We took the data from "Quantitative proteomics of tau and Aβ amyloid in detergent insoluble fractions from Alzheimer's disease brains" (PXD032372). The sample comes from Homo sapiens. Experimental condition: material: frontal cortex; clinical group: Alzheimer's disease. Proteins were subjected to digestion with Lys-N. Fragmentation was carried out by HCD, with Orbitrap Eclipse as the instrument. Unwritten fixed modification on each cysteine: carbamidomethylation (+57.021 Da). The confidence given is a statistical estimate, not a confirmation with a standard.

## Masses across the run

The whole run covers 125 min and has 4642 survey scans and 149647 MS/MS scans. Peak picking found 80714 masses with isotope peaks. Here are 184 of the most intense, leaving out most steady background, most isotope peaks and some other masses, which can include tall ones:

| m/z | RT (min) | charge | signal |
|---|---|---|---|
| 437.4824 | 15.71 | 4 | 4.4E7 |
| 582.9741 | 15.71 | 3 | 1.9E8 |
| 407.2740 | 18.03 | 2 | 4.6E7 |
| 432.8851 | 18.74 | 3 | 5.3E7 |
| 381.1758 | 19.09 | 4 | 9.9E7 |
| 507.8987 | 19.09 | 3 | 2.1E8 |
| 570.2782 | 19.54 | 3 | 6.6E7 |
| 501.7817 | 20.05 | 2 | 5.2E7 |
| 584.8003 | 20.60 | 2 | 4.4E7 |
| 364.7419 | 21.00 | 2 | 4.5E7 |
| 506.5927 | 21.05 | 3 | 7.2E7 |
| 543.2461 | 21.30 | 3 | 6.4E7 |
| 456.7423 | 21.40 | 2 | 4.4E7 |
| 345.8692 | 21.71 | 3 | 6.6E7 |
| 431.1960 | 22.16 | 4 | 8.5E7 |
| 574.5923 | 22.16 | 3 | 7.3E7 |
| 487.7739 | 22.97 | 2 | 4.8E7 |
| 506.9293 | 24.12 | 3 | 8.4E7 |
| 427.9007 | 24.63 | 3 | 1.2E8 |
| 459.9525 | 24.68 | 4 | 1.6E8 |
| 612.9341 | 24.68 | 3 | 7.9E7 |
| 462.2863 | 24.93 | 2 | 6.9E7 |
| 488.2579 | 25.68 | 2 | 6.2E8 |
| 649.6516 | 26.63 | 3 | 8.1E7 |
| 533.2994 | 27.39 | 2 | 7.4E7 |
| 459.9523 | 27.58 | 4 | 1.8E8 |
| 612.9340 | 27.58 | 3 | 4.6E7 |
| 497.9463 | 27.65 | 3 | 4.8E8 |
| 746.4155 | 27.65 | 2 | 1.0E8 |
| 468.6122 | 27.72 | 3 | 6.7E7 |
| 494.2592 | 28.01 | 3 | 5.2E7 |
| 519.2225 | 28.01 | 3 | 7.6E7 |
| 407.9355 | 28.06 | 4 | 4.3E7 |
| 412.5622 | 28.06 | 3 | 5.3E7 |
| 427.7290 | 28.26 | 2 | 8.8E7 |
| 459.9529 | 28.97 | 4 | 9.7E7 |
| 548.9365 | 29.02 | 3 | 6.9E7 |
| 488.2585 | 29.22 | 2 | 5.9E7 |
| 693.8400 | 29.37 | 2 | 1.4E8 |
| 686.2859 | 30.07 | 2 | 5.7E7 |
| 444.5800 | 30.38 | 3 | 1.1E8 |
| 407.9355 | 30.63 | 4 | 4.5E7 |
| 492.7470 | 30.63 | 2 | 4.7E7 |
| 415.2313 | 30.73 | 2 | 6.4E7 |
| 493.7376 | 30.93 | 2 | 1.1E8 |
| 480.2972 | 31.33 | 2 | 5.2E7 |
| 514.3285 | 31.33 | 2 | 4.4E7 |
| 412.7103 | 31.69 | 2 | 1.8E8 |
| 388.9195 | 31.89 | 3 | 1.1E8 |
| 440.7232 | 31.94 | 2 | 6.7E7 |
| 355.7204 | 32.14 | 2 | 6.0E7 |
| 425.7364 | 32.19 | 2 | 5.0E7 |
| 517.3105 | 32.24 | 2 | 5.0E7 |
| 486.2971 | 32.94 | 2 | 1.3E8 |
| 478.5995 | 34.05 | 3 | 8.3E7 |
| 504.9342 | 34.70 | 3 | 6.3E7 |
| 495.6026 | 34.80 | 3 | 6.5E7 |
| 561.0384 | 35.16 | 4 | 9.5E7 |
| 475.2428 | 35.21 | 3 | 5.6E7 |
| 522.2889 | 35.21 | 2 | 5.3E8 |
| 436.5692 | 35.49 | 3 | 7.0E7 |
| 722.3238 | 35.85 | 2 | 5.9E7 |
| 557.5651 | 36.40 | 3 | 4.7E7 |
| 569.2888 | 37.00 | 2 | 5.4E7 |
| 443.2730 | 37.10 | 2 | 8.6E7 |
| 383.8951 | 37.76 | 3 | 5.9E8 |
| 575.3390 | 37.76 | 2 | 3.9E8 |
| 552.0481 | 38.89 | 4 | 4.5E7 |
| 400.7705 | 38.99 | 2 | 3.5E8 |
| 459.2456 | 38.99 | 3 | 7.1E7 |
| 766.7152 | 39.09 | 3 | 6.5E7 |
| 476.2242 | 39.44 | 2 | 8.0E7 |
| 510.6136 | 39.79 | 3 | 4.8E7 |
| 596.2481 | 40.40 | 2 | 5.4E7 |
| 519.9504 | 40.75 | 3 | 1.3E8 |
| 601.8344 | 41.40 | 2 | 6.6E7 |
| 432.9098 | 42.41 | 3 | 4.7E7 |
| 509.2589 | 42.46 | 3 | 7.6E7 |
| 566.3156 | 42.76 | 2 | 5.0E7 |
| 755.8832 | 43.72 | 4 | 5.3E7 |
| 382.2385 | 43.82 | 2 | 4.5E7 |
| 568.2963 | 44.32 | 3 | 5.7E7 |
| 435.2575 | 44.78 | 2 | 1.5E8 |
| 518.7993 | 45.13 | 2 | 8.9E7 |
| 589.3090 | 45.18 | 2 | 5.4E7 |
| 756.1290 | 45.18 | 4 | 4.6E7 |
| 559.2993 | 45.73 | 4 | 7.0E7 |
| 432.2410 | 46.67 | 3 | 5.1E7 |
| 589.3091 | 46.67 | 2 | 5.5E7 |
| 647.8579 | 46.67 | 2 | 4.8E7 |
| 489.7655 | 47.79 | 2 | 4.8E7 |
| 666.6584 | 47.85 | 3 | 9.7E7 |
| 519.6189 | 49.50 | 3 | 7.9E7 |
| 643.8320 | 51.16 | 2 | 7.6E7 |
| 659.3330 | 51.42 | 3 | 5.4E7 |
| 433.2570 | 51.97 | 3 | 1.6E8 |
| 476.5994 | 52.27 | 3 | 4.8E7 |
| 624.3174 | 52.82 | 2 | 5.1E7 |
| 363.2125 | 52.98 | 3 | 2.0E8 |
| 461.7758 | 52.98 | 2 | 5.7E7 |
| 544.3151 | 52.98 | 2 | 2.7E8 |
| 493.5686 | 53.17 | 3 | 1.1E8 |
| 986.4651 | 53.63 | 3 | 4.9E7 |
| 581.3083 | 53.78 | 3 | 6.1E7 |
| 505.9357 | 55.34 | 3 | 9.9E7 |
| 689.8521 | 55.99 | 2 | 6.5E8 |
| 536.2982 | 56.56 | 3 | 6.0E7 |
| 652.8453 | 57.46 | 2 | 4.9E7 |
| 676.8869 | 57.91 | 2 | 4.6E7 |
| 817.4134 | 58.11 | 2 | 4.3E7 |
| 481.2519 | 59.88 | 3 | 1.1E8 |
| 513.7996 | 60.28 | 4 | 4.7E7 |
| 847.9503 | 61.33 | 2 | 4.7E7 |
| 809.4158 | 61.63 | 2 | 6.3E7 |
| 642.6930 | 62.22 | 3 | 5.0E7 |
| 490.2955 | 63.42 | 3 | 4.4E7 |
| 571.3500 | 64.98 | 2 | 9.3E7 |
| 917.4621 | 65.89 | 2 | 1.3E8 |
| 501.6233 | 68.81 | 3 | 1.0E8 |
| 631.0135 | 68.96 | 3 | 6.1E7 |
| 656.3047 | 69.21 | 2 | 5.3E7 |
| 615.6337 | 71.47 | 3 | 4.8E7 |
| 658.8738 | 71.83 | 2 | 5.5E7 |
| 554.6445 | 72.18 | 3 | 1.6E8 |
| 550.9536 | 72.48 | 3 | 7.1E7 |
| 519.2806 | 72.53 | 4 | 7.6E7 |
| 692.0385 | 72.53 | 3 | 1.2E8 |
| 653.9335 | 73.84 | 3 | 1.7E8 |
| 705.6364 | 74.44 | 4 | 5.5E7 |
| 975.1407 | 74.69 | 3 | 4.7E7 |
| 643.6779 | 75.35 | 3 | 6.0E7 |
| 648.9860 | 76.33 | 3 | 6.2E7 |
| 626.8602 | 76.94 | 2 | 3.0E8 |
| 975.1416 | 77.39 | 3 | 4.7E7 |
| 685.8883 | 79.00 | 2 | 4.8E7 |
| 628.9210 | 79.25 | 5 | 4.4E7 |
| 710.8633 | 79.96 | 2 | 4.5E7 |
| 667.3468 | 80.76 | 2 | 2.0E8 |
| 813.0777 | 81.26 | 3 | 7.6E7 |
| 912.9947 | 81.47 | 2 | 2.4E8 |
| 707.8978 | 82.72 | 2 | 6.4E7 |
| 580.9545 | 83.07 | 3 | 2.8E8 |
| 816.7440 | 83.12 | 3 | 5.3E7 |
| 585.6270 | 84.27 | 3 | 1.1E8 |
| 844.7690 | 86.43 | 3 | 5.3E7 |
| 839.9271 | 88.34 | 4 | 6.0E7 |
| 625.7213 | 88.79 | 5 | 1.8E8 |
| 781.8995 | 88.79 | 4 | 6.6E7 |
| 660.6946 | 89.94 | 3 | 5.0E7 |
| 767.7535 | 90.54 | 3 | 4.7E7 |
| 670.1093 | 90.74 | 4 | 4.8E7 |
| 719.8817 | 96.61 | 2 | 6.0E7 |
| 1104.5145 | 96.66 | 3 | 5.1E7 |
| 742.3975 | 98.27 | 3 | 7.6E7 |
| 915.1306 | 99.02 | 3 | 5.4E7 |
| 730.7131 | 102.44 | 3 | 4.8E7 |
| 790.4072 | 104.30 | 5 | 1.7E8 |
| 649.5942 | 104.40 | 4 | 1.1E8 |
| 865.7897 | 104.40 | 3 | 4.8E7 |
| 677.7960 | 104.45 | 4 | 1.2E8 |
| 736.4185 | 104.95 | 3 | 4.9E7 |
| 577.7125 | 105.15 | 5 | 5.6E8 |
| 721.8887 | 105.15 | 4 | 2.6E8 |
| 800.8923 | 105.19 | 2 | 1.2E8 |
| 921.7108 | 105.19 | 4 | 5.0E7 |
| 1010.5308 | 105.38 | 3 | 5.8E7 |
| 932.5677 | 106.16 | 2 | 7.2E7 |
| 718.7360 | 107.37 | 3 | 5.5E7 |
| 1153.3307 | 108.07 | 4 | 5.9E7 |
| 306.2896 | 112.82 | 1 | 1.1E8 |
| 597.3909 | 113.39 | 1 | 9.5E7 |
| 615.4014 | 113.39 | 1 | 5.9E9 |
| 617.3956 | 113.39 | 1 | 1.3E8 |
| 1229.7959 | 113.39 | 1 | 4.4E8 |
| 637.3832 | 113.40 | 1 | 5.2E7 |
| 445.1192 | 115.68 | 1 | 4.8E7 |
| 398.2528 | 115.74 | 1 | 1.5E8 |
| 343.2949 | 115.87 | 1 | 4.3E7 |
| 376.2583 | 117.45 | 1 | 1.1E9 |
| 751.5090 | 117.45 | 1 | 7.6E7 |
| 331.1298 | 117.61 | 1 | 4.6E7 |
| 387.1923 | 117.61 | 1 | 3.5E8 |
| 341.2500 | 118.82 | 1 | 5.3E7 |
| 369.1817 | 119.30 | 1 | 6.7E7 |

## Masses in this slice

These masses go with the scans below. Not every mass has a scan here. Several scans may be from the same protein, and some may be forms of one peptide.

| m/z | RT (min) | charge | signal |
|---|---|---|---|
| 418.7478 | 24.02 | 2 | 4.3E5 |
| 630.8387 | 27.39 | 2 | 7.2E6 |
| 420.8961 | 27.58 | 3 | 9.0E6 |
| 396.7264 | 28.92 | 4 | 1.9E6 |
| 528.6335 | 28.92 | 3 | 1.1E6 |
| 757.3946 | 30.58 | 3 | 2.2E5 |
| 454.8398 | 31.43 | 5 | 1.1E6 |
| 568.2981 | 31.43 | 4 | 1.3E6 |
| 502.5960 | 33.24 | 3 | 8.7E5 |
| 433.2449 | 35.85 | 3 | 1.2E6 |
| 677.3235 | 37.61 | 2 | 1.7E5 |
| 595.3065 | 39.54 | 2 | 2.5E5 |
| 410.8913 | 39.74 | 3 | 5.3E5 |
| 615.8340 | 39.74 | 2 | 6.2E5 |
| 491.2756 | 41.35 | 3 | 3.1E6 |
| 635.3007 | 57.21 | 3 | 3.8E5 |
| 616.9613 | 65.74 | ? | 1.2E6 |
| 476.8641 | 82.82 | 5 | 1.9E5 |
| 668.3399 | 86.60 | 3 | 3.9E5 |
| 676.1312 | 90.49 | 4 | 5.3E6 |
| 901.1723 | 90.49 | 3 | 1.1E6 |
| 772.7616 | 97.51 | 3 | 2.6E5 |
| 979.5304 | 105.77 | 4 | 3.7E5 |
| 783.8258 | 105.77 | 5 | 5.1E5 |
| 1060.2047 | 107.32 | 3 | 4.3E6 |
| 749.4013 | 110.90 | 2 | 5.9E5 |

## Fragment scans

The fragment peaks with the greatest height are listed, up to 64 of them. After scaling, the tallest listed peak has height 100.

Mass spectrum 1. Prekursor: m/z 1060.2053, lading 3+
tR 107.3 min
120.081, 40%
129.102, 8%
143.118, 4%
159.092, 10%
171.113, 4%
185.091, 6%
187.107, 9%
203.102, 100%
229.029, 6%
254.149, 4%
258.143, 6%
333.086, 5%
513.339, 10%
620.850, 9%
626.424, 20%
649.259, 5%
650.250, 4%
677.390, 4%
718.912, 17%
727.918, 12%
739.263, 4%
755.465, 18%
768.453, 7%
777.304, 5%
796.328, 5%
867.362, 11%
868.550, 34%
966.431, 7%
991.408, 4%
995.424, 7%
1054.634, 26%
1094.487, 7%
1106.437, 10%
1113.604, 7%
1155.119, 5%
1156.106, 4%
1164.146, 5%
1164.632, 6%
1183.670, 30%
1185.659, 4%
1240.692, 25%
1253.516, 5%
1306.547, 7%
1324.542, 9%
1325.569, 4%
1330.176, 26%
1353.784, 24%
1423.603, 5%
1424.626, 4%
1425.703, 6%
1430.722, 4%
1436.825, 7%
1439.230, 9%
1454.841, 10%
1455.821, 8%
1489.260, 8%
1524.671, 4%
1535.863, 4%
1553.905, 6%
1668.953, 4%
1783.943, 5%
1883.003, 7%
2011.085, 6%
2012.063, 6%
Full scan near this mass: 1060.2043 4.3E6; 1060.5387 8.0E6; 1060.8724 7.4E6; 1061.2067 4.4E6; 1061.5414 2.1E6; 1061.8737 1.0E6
Peak assignments:
m/z 203.102: y2 +SP
m/z 513.339: b5
m/z 626.424: b6 +I
m/z 755.465: b7 +E
m/z 868.550: b8 +L
m/z 1054.634: b9 +W
m/z 1183.670: b10 +E
m/z 1240.692: b11 +G
m/z 620.850: b11^2
m/z 1353.784: b12 +L
m/z 677.390: b12^2
m/z 1454.841: b13 +T
m/z 727.918: b13^2
m/z 1553.905: b14 +V
m/z 1668.953: b15 +D
m/z 1783.943: b16 +D
m/z 1883.003: b17 +V
m/z 2011.085: b18 +Q
m/z 1113.604: b20^2 +KS
m/z 1164.146: b21^2 +T
m/z 1330.176: b24^2 +GCD
m/z 1439.230: b26^2 +FA
m/z 185.091: y2-18
m/z 1436.825: b13-18
m/z 718.912: b13-18^2
m/z 1535.863: b14-18
m/z 768.453: b14-18^2
m/z 1155.119: b21-18^2
m/z 1430.722: b26-17^2
m/z 143.118: int GL-28
m/z 171.113: int GL
m/z 187.107: int VS
m/z 258.143: int AVS
m/z 333.086: int GCD
m/z 120.081: immonium F
m/z 159.092: immonium W
Peptide: KGLTLIELWEGLTVDDVQKSTGCDFAVSP - near certain, 99%

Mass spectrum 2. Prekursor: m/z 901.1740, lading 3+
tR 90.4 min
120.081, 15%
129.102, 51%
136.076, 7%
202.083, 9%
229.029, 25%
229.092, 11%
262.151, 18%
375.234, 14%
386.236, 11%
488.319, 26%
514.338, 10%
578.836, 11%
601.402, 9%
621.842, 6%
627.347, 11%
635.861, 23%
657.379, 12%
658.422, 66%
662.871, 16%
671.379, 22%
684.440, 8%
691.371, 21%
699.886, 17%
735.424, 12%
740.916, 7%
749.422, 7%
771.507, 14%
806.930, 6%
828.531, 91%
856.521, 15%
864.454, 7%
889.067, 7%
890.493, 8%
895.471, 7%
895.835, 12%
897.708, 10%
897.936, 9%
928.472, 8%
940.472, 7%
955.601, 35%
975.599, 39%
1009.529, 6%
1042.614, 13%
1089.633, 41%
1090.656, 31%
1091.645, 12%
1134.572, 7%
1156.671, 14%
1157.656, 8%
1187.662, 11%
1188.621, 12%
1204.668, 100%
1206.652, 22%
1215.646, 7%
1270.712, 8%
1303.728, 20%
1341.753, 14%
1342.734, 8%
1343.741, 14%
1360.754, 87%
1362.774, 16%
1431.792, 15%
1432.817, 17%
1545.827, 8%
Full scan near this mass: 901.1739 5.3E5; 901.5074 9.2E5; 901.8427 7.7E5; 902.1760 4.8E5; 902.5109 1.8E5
Peak assignments:
m/z 262.151: y2 +RS
m/z 375.234: y3 +L
m/z 488.319: y4 +L
m/z 601.402: y5 +L
m/z 658.422: y6 +G
m/z 771.507: y7 +L
m/z 828.531: y8 +G
m/z 975.599: y9 +F
m/z 1089.633: y10 +N
m/z 1204.668: y11 +D
m/z 1303.728: y12 +V
m/z 1360.754: y13 +G
m/z 1431.792: y14 +A
m/z 1545.827: y15 +N
m/z 1009.529: y20^2
m/z 386.236: b4
m/z 514.338: b5 +K
m/z 684.440: b7 +GL
m/z 856.521: b9 +TA
m/z 955.601: b10 +V
m/z 1042.614: b11 +S
m/z 1156.671: b12 +N
m/z 578.836: b12^2
m/z 1270.712: b13 +N
m/z 635.861: b13^2
m/z 1341.753: b14 +A
m/z 671.379: b14^2
m/z 699.886: b15^2 +G
m/z 749.422: b16^2 +V
m/z 806.930: b17^2 +D
m/z 1187.662: y11-17
m/z 1342.734: y13-18
m/z 1343.741: y13-17
m/z 627.347: b13-17^2
m/z 662.871: b14-17^2
m/z 691.371: b15-17^2
m/z 740.916: b16-17^2
m/z 928.472: b19-18^2
m/z 202.083: int SN
m/z 229.092: int NN
m/z 120.081: immonium F
Peptide: KTGVKGLTAVSNNAGVDNFGLGLLLRS - near certain, 99%

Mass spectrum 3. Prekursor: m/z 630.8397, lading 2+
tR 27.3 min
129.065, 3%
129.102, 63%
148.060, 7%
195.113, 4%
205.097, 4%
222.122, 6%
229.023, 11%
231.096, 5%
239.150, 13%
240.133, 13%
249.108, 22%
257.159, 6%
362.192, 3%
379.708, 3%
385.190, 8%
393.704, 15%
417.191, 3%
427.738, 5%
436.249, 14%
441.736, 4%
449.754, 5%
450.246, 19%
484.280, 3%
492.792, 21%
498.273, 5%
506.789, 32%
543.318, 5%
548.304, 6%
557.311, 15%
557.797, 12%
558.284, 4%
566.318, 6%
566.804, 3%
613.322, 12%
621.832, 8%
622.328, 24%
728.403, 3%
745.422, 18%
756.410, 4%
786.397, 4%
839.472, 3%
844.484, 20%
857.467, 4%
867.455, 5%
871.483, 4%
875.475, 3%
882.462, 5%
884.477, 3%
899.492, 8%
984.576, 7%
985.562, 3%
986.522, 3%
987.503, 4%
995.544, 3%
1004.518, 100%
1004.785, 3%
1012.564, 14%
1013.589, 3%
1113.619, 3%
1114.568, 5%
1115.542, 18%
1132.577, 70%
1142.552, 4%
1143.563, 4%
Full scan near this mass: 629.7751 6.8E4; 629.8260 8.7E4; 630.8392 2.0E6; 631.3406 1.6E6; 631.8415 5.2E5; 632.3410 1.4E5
Peak assignments:
m/z 148.060: y1 +E
m/z 249.108: y2 +T
m/z 362.192: y3 +I
m/z 745.422: y6 +NRI
m/z 844.484: y7 +V
m/z 1004.518: y8 +C
m/z 1132.577: y9 +Q
m/z 257.159: b2 +KQ
m/z 417.191: b3 +C
m/z 786.397: b6 +VNR
m/z 393.704: b6^2
m/z 899.492: b7 +I
m/z 450.246: b7^2
m/z 1012.564: b8 +I
m/z 506.789: b8^2
m/z 1113.619: b9 +T
m/z 557.311: b9^2
m/z 231.096: y2-18
m/z 728.403: y6-17
m/z 986.522: y8-18
m/z 987.503: y8-17
m/z 1114.568: y9-18
m/z 1115.542: y9-17
m/z 558.284: y9-17^2
m/z 239.150: b2-18
m/z 240.133: b2-17
m/z 385.190: b6-17^2
m/z 882.462: b7-17
m/z 441.736: b7-17^2
m/z 995.544: b8-17
m/z 498.273: b8-17^2
m/z 548.304: b9-18^2
m/z 984.576: a8
m/z 621.832: parent-18^2
m/z 622.328: parent-17^2
Peptide: KQCVNRIITE - near certain, 99%

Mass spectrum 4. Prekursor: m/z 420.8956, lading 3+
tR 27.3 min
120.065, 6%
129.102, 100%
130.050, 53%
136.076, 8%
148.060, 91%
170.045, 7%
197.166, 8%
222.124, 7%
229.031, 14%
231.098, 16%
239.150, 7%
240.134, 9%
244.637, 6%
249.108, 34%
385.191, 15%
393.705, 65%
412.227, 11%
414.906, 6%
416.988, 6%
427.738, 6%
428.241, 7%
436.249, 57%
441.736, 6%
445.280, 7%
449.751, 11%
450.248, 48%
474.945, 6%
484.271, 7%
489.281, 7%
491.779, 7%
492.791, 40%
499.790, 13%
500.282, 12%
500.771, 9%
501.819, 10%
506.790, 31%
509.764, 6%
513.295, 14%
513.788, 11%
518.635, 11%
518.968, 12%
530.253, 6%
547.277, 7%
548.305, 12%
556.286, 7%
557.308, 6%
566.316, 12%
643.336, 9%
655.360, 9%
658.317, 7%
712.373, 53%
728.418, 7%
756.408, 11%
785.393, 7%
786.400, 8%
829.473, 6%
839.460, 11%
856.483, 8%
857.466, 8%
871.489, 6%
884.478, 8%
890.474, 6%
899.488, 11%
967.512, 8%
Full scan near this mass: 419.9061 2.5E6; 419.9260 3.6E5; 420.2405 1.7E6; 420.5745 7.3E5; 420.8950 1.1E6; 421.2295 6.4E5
The same neutral mass as scan 3, in a different charge state and at about the same time. Recurring here: that scan's b6, b6^2, b7, b7^2, b8^2, b9^2, y1 and y2.
Peak assignments:
m/z 148.060: y1 +E
m/z 249.108: y2 +T
m/z 786.400: b6
m/z 393.705: b6^2
m/z 899.488: b7 +I
m/z 450.248: b7^2
m/z 506.790: b8^2 +I
m/z 557.308: b9^2 +T
m/z 130.050: y1-18
m/z 231.098: y2-18
m/z 239.150: b2-18
m/z 240.134: b2-17
m/z 385.191: b6-17^2
m/z 441.736: b7-17^2
m/z 548.305: b9-18^2
m/z 871.489: a7
m/z 530.253: int CVNR
Peptide: KQCVNRIITE - very likely, 90%

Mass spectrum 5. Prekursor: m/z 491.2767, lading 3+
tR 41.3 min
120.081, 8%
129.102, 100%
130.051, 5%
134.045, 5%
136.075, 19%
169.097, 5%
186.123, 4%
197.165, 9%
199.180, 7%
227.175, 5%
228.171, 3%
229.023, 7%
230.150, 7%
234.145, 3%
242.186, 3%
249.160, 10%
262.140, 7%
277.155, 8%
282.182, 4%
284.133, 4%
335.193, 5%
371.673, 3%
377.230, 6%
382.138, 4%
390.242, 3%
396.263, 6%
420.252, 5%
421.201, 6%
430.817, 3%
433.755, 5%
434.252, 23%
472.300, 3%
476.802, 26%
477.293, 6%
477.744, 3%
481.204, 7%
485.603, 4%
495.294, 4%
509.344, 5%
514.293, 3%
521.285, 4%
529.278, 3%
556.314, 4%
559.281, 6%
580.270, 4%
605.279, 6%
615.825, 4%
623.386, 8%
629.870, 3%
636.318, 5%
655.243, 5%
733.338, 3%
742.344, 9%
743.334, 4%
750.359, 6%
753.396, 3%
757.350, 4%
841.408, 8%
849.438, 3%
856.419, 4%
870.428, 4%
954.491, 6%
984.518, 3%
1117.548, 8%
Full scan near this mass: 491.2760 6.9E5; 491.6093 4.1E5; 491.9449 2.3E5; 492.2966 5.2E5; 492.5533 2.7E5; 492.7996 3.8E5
Peak assignments:
m/z 134.045: y1 +D
m/z 262.140: y2 +K
m/z 605.279: y5 +DEV
m/z 742.344: y6 +H
m/z 371.673: y6^2
m/z 841.408: y7 +V
m/z 421.201: y7^2
m/z 954.491: y8 +I
m/z 477.744: y8^2
m/z 1117.548: y9 +Y
m/z 559.281: y9^2
m/z 615.825: y10^2 +I
m/z 242.186: b2 +KI
m/z 556.314: b9^2
m/z 485.603: parent-17^3
m/z 382.138: int HDE
m/z 390.242: int IIY
m/z 481.204: int VHDE
m/z 136.075: immonium Y
Peptide: KIIYIVHDEVKD - near certain, 99%

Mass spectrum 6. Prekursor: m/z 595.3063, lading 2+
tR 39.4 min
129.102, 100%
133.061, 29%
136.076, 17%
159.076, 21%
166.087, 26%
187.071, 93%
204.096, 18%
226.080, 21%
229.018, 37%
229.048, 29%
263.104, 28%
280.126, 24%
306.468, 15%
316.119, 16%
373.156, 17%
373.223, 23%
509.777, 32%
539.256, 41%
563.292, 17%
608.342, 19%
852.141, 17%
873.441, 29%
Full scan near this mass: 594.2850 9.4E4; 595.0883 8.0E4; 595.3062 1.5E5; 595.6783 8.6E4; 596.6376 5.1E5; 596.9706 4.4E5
Peak assignments:
m/z 133.061: y1 +N
m/z 204.096: y2 +A
m/z 373.223: b3 +KLM
m/z 873.441: b7
m/z 187.071: y2-17
m/z 373.156: int PM[Oxidation]Q
Peptide: KLMPM[Oxidation]QQIAN - very likely, 85% / KLM[Oxidation]PMQQIAN - long shot, 5%
The doubt is over which residue is modified.

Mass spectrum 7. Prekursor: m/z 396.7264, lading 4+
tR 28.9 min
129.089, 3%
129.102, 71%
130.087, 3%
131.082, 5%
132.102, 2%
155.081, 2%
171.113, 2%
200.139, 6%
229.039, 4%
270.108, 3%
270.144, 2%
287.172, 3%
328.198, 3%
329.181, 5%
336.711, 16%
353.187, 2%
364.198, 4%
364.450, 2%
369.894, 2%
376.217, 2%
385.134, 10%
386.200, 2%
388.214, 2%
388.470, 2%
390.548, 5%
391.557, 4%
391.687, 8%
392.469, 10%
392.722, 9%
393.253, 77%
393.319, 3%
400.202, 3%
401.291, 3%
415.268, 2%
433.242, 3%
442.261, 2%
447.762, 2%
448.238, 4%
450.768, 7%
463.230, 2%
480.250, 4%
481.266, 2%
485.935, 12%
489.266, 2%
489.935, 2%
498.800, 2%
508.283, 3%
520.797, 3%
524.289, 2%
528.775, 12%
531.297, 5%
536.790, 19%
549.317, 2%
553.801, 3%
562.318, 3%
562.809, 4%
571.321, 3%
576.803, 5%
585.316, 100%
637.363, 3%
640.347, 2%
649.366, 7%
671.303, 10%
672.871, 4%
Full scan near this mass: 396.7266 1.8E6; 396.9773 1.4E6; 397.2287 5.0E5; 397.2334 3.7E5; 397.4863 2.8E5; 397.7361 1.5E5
Peak assignments:
m/z 132.102: y1 +I
m/z 401.291: y3 +RI
m/z 393.253: y6^2 +VRE
m/z 450.768: y7^2 +D
m/z 508.283: y8^2 +D
m/z 536.790: y9^2 +G
m/z 585.316: y10^2 +P
m/z 390.548: y10^3
m/z 649.366: y11^2 +K
m/z 433.242: y11^3
m/z 485.935: y13^3 +SA
m/z 287.172: b3 +KSA
m/z 415.268: b4 +K
m/z 400.202: b8^2
m/z 576.803: y10-17^2
m/z 270.144: b3-17
m/z 391.687: b8-17^2
m/z 392.469: parent-17^4
m/z 155.081: int PG
m/z 200.139: int AK
m/z 270.108: int PGD
m/z 385.134: int PGDD
m/z 392.722: parent-17^4 iso1
Peptide: KSAKPGDDVRERII - near certain, 99%

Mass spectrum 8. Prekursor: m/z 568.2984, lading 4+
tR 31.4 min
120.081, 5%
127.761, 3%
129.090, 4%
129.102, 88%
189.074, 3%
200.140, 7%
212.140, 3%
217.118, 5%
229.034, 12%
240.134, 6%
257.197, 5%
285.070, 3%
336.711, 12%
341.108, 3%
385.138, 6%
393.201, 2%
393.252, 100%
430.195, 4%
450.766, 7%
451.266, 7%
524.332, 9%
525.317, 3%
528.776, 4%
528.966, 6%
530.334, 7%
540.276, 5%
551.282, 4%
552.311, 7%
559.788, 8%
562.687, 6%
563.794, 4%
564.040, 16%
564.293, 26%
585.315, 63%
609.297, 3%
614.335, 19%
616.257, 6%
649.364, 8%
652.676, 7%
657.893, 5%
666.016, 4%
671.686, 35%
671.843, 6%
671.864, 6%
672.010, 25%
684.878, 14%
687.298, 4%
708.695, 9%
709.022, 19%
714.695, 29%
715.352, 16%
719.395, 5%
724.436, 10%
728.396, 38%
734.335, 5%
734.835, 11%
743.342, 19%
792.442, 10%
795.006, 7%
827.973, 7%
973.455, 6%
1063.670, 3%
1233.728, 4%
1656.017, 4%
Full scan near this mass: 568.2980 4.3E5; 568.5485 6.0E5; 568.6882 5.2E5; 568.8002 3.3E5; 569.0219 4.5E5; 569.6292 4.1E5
Against scan 7, the neutral mass is about 686.29 Da heavier. The peaks in common include scan 7's y6^2, y7^2, y10^2 and y11^2. Shifted by that mass, divided by the ion's charge: scan 7's b3 to 973.455 (b10 here), b8^2 to 743.342 (b15^2 here), y13^3 to 714.695 (y20^3 here).
Peak assignments:
m/z 530.334: y4
m/z 393.252: y6^2 +VR
m/z 450.766: y7^2 +D
m/z 585.315: y10^2 +PGD
m/z 649.364: y11^2 +K
m/z 684.878: y12^2 +A
m/z 728.396: y13^2 +S
m/z 792.442: y14^2 +K
m/z 827.973: y15^2 +A
m/z 552.311: y15^3
m/z 614.335: y17^3 +GE
m/z 652.676: y18^3 +D
m/z 671.686: y19^3 +G
m/z 714.695: y20^3 +E
m/z 430.195: b4
m/z 616.257: b6 +GE
m/z 687.298: b7 +A
m/z 973.455: b10 +KSA
m/z 551.282: b11^2 +K
m/z 743.342: b15^2
m/z 719.395: y13-18^2
m/z 240.134: b2-18
m/z 734.335: b15-18^2
m/z 734.835: b15-17^2
m/z 563.794: parent-18^4
m/z 564.040: parent-17^4
m/z 200.140: int AK
m/z 385.138: int PGDD
m/z 451.266: y7^2 iso1
m/z 564.293: parent-17^4 iso1
Peptide: KEGDGEAKSAKPGDDVRERII - near certain, 99%

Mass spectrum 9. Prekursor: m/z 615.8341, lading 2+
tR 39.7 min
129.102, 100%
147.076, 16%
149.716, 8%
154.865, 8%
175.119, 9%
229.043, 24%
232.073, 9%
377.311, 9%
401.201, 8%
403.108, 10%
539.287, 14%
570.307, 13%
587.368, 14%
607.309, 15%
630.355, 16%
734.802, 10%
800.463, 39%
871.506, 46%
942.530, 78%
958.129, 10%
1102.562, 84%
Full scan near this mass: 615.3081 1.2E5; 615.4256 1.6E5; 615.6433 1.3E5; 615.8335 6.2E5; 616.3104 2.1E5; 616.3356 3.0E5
Peak assignments:
m/z 175.119: y1 +R
m/z 630.355: y6
m/z 800.463: y8 +GL
m/z 871.506: y9 +A
m/z 942.530: y10 +A
m/z 1102.562: y11 +C
m/z 401.201: b8^2
m/z 607.309: parent-17^2
m/z 232.073: int CA
Peptide: KCAAGLAELAAR - near certain, 99%

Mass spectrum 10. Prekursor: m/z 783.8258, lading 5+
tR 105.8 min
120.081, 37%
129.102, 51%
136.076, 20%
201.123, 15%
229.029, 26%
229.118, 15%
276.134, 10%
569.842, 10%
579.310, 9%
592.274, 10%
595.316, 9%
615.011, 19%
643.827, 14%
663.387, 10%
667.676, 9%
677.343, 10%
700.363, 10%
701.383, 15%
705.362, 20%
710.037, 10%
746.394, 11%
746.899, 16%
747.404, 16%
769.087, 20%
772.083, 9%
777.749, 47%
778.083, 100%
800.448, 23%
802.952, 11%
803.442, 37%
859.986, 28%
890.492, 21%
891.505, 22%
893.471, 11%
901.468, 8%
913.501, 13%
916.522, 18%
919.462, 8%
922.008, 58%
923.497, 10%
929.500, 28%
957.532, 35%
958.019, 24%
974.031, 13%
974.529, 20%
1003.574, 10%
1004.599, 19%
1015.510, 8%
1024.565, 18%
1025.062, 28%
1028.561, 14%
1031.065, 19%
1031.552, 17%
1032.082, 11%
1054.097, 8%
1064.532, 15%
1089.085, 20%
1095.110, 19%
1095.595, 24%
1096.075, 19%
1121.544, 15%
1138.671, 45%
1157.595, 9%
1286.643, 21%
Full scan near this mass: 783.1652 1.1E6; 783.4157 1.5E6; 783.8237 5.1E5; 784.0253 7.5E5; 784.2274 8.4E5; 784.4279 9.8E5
Peak assignments:
m/z 1138.671: y9
m/z 569.842: y9^2
m/z 922.008: y15^2
m/z 615.011: y15^3
m/z 957.532: y16^2 +A
m/z 1031.065: y17^2 +F
m/z 1095.110: y19^2 +GA
m/z 701.383: b7
m/z 800.448: b8 +V
m/z 929.500: b9 +E
m/z 1028.561: b10 +V
m/z 1157.595: b11 +E
m/z 579.310: b11^2
m/z 1286.643: b12 +E
m/z 643.827: b12^2
m/z 700.363: b13^2 +I
m/z 913.501: y15-17^2
m/z 919.462: b18-17^2
m/z 276.134: int GAF
m/z 592.274: int PEDIH
m/z 120.081: immonium F
m/z 136.076: immonium Y
Peptide: KAAETTVVEVEEIVDIGAFAPEDIHIPQIYVHRLI - very likely, 90%

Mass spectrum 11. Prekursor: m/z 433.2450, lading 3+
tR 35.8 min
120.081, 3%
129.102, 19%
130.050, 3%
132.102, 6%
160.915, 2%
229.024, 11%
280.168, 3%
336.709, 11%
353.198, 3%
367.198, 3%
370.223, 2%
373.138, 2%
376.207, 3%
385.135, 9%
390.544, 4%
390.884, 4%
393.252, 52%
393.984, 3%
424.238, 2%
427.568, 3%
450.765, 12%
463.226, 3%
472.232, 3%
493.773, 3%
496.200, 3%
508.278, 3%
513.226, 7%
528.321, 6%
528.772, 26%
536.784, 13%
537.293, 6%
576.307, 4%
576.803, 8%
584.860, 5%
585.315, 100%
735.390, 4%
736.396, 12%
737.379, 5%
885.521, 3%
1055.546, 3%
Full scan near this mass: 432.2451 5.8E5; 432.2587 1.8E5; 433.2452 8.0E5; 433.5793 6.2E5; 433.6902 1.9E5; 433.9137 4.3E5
Compared with scan 7, the neutral mass is about 286.16 Da lighter. Shared peaks include that scan's y1, y6^2, y7^2, y8^2, y9^2, y10^2 and y10^3.
Peak assignments:
m/z 132.102: y1 +I
m/z 393.252: y6^2
m/z 450.765: y7^2 +D
m/z 508.278: y8^2 +D
m/z 536.784: y9^2 +G
m/z 585.315: y10^2 +P
m/z 390.544: y10^3
m/z 513.226: b5
m/z 1055.546: y9-17
m/z 576.307: y10-18^2
m/z 576.803: y10-17^2
m/z 496.200: b5-17
m/z 427.568: parent-17^3
m/z 385.135: int PGDD
Peptide: KPGDDVRERII - near certain, 99%

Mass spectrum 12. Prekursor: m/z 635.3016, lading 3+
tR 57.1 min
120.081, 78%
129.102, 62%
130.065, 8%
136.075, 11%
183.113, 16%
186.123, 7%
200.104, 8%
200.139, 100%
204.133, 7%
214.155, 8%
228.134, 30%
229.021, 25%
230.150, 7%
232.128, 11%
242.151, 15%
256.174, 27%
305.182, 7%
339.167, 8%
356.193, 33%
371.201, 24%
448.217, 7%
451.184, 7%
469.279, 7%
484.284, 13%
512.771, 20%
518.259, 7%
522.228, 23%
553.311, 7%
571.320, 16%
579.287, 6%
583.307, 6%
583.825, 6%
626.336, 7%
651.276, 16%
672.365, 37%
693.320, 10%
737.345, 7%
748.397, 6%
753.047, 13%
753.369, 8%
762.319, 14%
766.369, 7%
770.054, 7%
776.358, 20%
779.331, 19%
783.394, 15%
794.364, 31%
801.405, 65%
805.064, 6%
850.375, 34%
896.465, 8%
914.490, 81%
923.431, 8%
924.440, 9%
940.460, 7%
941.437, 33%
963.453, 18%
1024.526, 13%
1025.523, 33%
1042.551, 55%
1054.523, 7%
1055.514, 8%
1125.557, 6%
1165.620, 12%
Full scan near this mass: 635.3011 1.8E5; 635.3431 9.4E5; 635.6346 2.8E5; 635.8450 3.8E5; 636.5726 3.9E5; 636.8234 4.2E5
Peak assignments:
m/z 204.133: y2 +KG
m/z 305.182: y3 +T
m/z 522.228: y5 +GC
m/z 651.276: y6 +E
m/z 779.331: y7 +Q
m/z 850.375: y8 +A
m/z 963.453: y9 +L
m/z 230.150: b2 +KT
m/z 579.287: b5 +SDF
m/z 693.320: b6 +N
m/z 794.364: b7 +T
m/z 941.437: b8 +F
m/z 1054.523: b9 +L
m/z 1125.557: b10 +A
m/z 186.123: y2-18
m/z 762.319: y7-17
m/z 776.358: b7-18
m/z 923.431: b8-18
m/z 766.369: a7
m/z 451.184: int TSDF
m/z 120.081: immonium F
m/z 924.440: b8-18 iso1
Peptide: KTSDFNTFLAQEGCTKG - near certain, 99%

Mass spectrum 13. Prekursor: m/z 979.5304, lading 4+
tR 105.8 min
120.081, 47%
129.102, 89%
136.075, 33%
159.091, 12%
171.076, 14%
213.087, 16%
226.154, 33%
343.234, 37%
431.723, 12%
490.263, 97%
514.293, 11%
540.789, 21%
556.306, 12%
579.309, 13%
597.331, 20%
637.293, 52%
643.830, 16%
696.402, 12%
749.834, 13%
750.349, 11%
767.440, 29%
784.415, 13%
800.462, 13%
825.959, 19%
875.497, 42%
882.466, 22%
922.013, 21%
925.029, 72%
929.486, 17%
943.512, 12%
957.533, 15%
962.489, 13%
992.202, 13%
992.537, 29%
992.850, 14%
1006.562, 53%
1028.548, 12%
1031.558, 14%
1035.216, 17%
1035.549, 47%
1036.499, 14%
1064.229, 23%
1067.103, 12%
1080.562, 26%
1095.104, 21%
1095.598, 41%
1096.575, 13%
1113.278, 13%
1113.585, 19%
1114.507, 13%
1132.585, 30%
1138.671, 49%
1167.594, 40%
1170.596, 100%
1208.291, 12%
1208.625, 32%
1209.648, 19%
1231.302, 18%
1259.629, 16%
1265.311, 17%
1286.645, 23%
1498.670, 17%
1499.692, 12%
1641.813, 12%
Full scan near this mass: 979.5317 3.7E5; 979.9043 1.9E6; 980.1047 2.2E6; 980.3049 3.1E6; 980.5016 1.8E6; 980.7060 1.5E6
Same neutral mass as scan 10, in a different charge state and at about the same time. The peaks in common include that scan's b10, b11^2, b12, b12^2, y9, y15^2, y16^2 and y19^2.
Peak assignments:
m/z 1138.671: y9
m/z 922.013: y15^2
m/z 957.533: y16^2 +A
m/z 1095.104: y19^2 +GAF
m/z 800.462: b8
m/z 929.486: b9 +E
m/z 1028.548: b10 +V
m/z 579.309: b11^2 +E
m/z 1286.645: b12 +E
m/z 643.830: b12^2
m/z 120.081: immonium F
m/z 136.075: immonium Y
m/z 1095.598: y19^2 iso1
Peptide: KAAETTVVEVEEIVDIGAFAPEDIHIPQIYVHRLI - very likely, 90%

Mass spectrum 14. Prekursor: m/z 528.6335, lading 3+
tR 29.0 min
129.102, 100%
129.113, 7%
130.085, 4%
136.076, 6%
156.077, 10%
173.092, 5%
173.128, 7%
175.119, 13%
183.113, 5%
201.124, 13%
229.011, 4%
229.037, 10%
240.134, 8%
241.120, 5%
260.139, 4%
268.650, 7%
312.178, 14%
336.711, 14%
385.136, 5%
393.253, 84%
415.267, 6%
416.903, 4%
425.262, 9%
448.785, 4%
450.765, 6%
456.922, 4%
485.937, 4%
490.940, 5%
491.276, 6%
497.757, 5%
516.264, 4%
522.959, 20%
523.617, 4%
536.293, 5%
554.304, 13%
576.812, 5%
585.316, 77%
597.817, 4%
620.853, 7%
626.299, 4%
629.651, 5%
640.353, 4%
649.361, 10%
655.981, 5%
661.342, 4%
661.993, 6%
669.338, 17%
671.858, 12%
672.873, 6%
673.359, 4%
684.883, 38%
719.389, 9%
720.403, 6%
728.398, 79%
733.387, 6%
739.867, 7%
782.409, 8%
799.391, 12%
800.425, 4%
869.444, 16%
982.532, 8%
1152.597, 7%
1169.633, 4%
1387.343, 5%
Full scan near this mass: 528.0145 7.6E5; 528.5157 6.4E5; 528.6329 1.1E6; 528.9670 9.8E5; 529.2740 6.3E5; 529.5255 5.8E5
Same neutral mass as scan 7, in a different charge state and at about the same time. Recurring here: that scan's b4, y6^2, y7^2, y10^2, y11^2 and y13^3.
Peak assignments:
m/z 393.253: y6^2
m/z 450.765: y7^2 +D
m/z 1169.633: y10 +PGD
m/z 585.316: y10^2
m/z 649.361: y11^2 +K
m/z 684.883: y12^2 +A
m/z 456.922: y12^3
m/z 728.398: y13^2 +S
m/z 485.937: y13^3
m/z 415.267: b4
m/z 799.391: b8
m/z 1152.597: y10-17
m/z 640.353: y11-18^2
m/z 719.389: y13-18^2
m/z 522.959: parent-17^3
m/z 385.136: int PGDD
m/z 129.113: immonium R
Peptide: KSAKPGDDVRERII - very likely, 90%

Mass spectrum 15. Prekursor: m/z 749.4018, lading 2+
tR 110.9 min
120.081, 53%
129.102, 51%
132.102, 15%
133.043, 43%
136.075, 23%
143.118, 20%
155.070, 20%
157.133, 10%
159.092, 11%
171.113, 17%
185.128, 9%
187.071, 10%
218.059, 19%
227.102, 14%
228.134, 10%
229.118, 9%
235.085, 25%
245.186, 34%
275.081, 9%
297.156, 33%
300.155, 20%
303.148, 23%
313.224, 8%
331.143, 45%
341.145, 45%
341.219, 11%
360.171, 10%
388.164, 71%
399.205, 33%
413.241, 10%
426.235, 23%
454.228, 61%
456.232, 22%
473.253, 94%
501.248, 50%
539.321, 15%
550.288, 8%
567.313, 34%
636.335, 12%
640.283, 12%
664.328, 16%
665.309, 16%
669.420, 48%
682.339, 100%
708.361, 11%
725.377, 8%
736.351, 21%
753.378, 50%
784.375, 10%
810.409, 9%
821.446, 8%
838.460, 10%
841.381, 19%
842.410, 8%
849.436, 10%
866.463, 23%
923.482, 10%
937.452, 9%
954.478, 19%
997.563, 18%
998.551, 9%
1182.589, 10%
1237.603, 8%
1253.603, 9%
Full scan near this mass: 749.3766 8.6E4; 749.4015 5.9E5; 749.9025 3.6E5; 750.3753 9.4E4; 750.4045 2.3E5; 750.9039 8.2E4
Peak assignments:
m/z 132.102: y1 +L
m/z 245.186: y2 +L
m/z 997.563: y9
m/z 171.113: b2 +GL
m/z 331.143: b3 +C
m/z 388.164: b4 +G
m/z 501.248: b5 +I
m/z 841.381: b8 +PEN
m/z 954.478: b9 +L
m/z 1182.589: b11 +ID
m/z 413.241: y4-18
m/z 937.452: b9-17
m/z 143.118: a2
m/z 303.148: a3
m/z 360.171: a4
m/z 473.253: a5
m/z 300.155: int IDA
m/z 341.145: int PEN
m/z 341.219: int NLI
m/z 454.228: int IPEN
m/z 567.313: int PENLI
m/z 682.339: int PENLID
m/z 133.043: immonium C(cam)
Peptide: GLCGIPENLIDALL - near certain, 99%

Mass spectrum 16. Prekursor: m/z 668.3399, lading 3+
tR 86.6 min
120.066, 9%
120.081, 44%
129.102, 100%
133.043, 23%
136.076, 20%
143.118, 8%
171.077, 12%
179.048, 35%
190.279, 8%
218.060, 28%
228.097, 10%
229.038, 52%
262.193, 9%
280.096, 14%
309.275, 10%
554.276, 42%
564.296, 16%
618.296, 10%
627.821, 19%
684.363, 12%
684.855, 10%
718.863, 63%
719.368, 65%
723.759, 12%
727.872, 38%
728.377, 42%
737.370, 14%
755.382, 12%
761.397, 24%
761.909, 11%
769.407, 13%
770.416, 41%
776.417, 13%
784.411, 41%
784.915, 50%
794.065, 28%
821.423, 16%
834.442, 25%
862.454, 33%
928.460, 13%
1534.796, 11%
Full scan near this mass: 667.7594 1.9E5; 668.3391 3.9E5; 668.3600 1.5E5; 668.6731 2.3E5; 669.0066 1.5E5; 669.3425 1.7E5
Peak assignments:
m/z 120.066: y1 +T
m/z 280.096: y2 +C
m/z 554.276: b9^2
m/z 627.821: b10^2 +F
m/z 684.363: b11^2 +L
m/z 727.872: b12^2 +S
m/z 784.411: b13^2 +I
m/z 862.454: b15^2 +VG
m/z 618.296: y6-18
m/z 718.863: b12-18^2
m/z 719.368: b12-17^2
m/z 120.081: immonium F
m/z 133.043: immonium C(cam)
m/z 728.377: b12^2 iso1
m/z 784.915: b13^2 iso1
Peptide: KRRTTDFSDFLSIVGCT - very likely, 90%

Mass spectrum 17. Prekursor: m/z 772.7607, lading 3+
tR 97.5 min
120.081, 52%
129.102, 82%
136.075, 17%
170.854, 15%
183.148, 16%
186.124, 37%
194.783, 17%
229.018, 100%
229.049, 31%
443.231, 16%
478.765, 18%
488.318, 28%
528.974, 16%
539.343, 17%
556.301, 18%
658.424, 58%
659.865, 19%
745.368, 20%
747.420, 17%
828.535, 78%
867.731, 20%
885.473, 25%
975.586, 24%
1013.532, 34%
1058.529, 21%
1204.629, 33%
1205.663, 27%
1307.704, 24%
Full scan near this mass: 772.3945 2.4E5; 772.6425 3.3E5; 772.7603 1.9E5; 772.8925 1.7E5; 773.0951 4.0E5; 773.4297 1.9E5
Relative to scan 2, this peptide measures about 385.24 Da lighter. Recurring here: scan 2's y4, y6, y8 and y9. Moved by the same mass, divided by the ion's charge: that scan's b13 to 885.473 (b9 here), b14^2 to 478.765 (b10^2 here).
Peak assignments:
m/z 488.318: y4
m/z 658.424: y6 +GL
m/z 828.535: y8 +GL
m/z 975.586: y9 +F
m/z 186.124: b2 +KG
m/z 885.473: b9
m/z 478.765: b10^2 +A
m/z 1013.532: b11 +G
m/z 120.081: immonium F
Peptide: KGLTAVSNNAGVDNFGLGLLLRS - very likely, 90%

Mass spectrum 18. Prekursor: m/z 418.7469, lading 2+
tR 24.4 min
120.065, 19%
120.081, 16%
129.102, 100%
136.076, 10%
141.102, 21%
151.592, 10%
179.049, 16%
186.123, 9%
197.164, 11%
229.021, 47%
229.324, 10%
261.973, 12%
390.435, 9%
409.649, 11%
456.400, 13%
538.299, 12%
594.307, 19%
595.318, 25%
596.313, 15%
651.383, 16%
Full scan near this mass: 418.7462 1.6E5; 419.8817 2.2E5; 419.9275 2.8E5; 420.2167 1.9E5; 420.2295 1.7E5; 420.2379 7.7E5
Peak assignments: none made
Peptide: no reliable match

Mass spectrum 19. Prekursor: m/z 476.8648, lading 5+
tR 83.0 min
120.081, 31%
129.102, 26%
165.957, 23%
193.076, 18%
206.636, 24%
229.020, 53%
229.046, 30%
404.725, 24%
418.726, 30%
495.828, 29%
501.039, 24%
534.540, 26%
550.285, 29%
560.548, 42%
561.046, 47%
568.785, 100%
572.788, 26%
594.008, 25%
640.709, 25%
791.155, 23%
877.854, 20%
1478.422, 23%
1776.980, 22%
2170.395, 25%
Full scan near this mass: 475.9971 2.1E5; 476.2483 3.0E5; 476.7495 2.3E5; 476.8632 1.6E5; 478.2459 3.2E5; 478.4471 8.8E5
Peak assignments: none made
Peptide: unknown

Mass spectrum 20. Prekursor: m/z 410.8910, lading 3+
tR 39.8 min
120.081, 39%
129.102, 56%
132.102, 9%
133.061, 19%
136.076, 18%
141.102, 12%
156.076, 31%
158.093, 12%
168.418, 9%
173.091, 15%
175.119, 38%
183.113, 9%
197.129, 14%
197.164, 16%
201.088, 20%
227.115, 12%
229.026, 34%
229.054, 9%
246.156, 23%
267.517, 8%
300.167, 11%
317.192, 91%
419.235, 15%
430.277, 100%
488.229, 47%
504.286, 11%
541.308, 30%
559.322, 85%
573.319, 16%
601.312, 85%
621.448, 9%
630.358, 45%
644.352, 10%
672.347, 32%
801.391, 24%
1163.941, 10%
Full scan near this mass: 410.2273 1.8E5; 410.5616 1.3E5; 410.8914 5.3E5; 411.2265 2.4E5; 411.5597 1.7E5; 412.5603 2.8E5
Peak assignments:
m/z 175.119: y1 +R
m/z 246.156: y2 +A
m/z 317.192: y3 +A
m/z 430.277: y4 +L
m/z 559.322: y5 +E
m/z 630.358: y6 +A
m/z 488.229: b5
m/z 601.312: b6 +L
m/z 672.347: b7 +A
m/z 801.391: b8 +E
m/z 158.093: y1-17
m/z 300.167: y3-17
m/z 541.308: y5-18
m/z 573.319: a6
m/z 644.352: a7
m/z 173.091: int AE-28
m/z 201.088: int AE
Peptide: KCAAGLAELAAR - near certain, 99%

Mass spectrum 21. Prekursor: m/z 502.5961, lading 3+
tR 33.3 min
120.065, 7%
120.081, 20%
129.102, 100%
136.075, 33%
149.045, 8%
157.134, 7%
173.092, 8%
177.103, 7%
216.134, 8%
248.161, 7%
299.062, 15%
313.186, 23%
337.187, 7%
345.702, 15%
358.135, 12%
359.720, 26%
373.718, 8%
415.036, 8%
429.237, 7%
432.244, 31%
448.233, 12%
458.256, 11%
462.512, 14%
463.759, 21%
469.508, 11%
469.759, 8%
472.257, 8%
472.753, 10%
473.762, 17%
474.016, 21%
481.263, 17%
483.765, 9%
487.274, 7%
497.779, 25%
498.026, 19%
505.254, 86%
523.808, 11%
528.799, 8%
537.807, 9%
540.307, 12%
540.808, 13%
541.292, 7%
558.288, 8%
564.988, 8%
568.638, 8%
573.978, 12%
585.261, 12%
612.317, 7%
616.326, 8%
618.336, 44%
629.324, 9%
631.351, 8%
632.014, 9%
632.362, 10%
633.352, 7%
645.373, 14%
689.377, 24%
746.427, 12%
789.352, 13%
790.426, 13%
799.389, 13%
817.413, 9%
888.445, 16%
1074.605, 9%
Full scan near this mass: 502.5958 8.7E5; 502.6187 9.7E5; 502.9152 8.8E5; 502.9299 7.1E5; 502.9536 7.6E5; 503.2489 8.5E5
Peak assignments:
m/z 448.233: y3 +IRC
m/z 505.254: y4 +G
m/z 618.336: y5 +I
m/z 689.377: y6 +A
m/z 790.426: y7 +T
m/z 629.324: b6
m/z 817.413: b8 +ST
m/z 888.445: b9 +A
m/z 799.389: b8-18
Peptide: KAVENSSTAIGIRC - very likely, 90%

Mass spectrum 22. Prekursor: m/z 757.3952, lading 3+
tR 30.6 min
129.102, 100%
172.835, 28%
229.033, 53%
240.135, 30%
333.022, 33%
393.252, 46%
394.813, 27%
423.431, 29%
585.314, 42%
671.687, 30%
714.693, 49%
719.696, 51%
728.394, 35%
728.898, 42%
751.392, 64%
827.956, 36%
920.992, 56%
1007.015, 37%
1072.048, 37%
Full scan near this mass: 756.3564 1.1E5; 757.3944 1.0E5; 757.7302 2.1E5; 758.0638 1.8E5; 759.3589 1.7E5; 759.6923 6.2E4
The same neutral mass as scan 8, in a different charge state. Shared peaks include scan 8's y6^2, y10^2, y13^2, y15^2 and y20^3.
Peak assignments:
m/z 393.252: y6^2
m/z 585.314: y10^2
m/z 728.394: y13^2 +SAK
m/z 827.956: y15^2 +AK
m/z 920.992: y17^2 +GE
m/z 1007.015: y19^2 +GD
m/z 714.693: y20^3 +E
m/z 240.135: b2-18
m/z 751.392: parent-18^3
m/z 728.898: y13^2 iso1
Peptide: KEGDGEAKSAKPGDDVRERII - very likely, 90%

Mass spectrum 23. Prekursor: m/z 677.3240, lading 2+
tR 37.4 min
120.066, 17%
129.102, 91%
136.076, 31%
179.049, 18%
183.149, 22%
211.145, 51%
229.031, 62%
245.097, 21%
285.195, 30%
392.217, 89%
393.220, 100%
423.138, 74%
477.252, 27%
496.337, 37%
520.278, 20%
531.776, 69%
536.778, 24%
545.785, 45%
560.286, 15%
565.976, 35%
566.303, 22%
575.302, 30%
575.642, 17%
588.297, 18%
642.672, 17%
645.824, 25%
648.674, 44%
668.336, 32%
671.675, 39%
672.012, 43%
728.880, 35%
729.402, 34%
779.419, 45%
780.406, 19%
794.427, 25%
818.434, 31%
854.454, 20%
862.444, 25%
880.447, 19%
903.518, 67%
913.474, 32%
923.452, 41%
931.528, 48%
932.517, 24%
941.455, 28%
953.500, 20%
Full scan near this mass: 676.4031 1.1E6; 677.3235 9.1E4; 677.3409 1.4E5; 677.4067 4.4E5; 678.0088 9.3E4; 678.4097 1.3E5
Peak assignments:
m/z 179.049: y1 +C
m/z 423.138: y3 +PM[Oxidation]
m/z 818.434: b7
m/z 931.528: b8 +L
m/z 588.297: b10^2 +PM[Oxidation]
m/z 903.518: a8
Peptide: KSARNFNLPM[Oxidation]C - very likely, 90%

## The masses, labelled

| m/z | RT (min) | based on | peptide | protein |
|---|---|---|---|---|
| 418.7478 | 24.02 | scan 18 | unknown | - |
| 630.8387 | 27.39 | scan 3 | KQCVNRIITE | OXCT1 |
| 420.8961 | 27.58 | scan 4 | KQCVNRIITE | OXCT1 |
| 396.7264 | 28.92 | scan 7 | KSAKPGDDVRERII | OXCT1 |
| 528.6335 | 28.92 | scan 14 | KSAKPGDDVRERII | OXCT1 |
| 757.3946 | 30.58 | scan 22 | KEGDGEAKSAKPGDDVRERII | OXCT1 |
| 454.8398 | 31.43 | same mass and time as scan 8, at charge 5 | KEGDGEAKSAKPGDDVRERII | OXCT1 |
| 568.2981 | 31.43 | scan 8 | KEGDGEAKSAKPGDDVRERII | OXCT1 |
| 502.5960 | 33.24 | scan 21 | KAVENSSTAIGIRC | PSMA3 |
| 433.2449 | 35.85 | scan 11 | KPGDDVRERII | OXCT1 |
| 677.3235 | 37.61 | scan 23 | KSARNFNLPM[Oxidation]C | OXCT1 |
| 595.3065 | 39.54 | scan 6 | KLMPM[Oxidation]QQIAN (site uncertain) | OXCT1 |
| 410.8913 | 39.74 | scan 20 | KCAAGLAELAAR | GPS1 |
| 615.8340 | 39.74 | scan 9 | KCAAGLAELAAR | GPS1 |
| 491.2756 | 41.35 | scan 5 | KIIYIVHDEVKD | PSMA3 |
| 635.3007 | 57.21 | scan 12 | KTSDFNTFLAQEGCTKG | CHORDC1 |
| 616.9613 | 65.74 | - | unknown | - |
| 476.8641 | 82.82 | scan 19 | unknown | - |
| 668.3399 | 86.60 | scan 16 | KRRTTDFSDFLSIVGCT | CHORDC1 |
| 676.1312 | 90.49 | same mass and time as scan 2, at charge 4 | KTGVKGLTAVSNNAGVDNFGLGLLLRS | OXCT1 |
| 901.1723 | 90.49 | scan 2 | KTGVKGLTAVSNNAGVDNFGLGLLLRS | OXCT1 |
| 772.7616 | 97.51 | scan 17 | KGLTAVSNNAGVDNFGLGLLLRS | OXCT1 |
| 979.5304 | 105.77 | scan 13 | KAAETTVVEVEEIVDIGAFAPEDIHIPQIYVHRLI | OXCT1 |
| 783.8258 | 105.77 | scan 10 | KAAETTVVEVEEIVDIGAFAPEDIHIPQIYVHRLI | OXCT1 |
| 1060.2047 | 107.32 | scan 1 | KGLTLIELWEGLTVDDVQKSTGCDFAVSP | OXCT1 |
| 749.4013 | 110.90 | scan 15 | GLCGIPENLIDALL | OXCT1 |

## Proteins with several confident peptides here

- Scans 1, 2, 3, 4, 6, 7, 8, 10, 11, 13, 14, 15, 17, 22 and 23: 11 peptides of Succinyl-CoA:3-ketoacid coenzyme A transferase 1, mitochondrial (OXCT1, P55809). These scans cover residues 65-105, 225-270, 286-306, 463-472 and 482-520 of its 520 residues.
- Scans 5 and 21: 2 peptides of Proteasome subunit alpha type-3 (PSMA3, P25788). These scans cover residues 29-42 and 196-207 of its 255 residues.
- Scans 12 and 16: 2 peptides of Cysteine and histidine-rich domain-containing protein 1 (CHORDC1, Q9UHD1). These scans cover residues 44-60 and 198-214 of its 332 residues.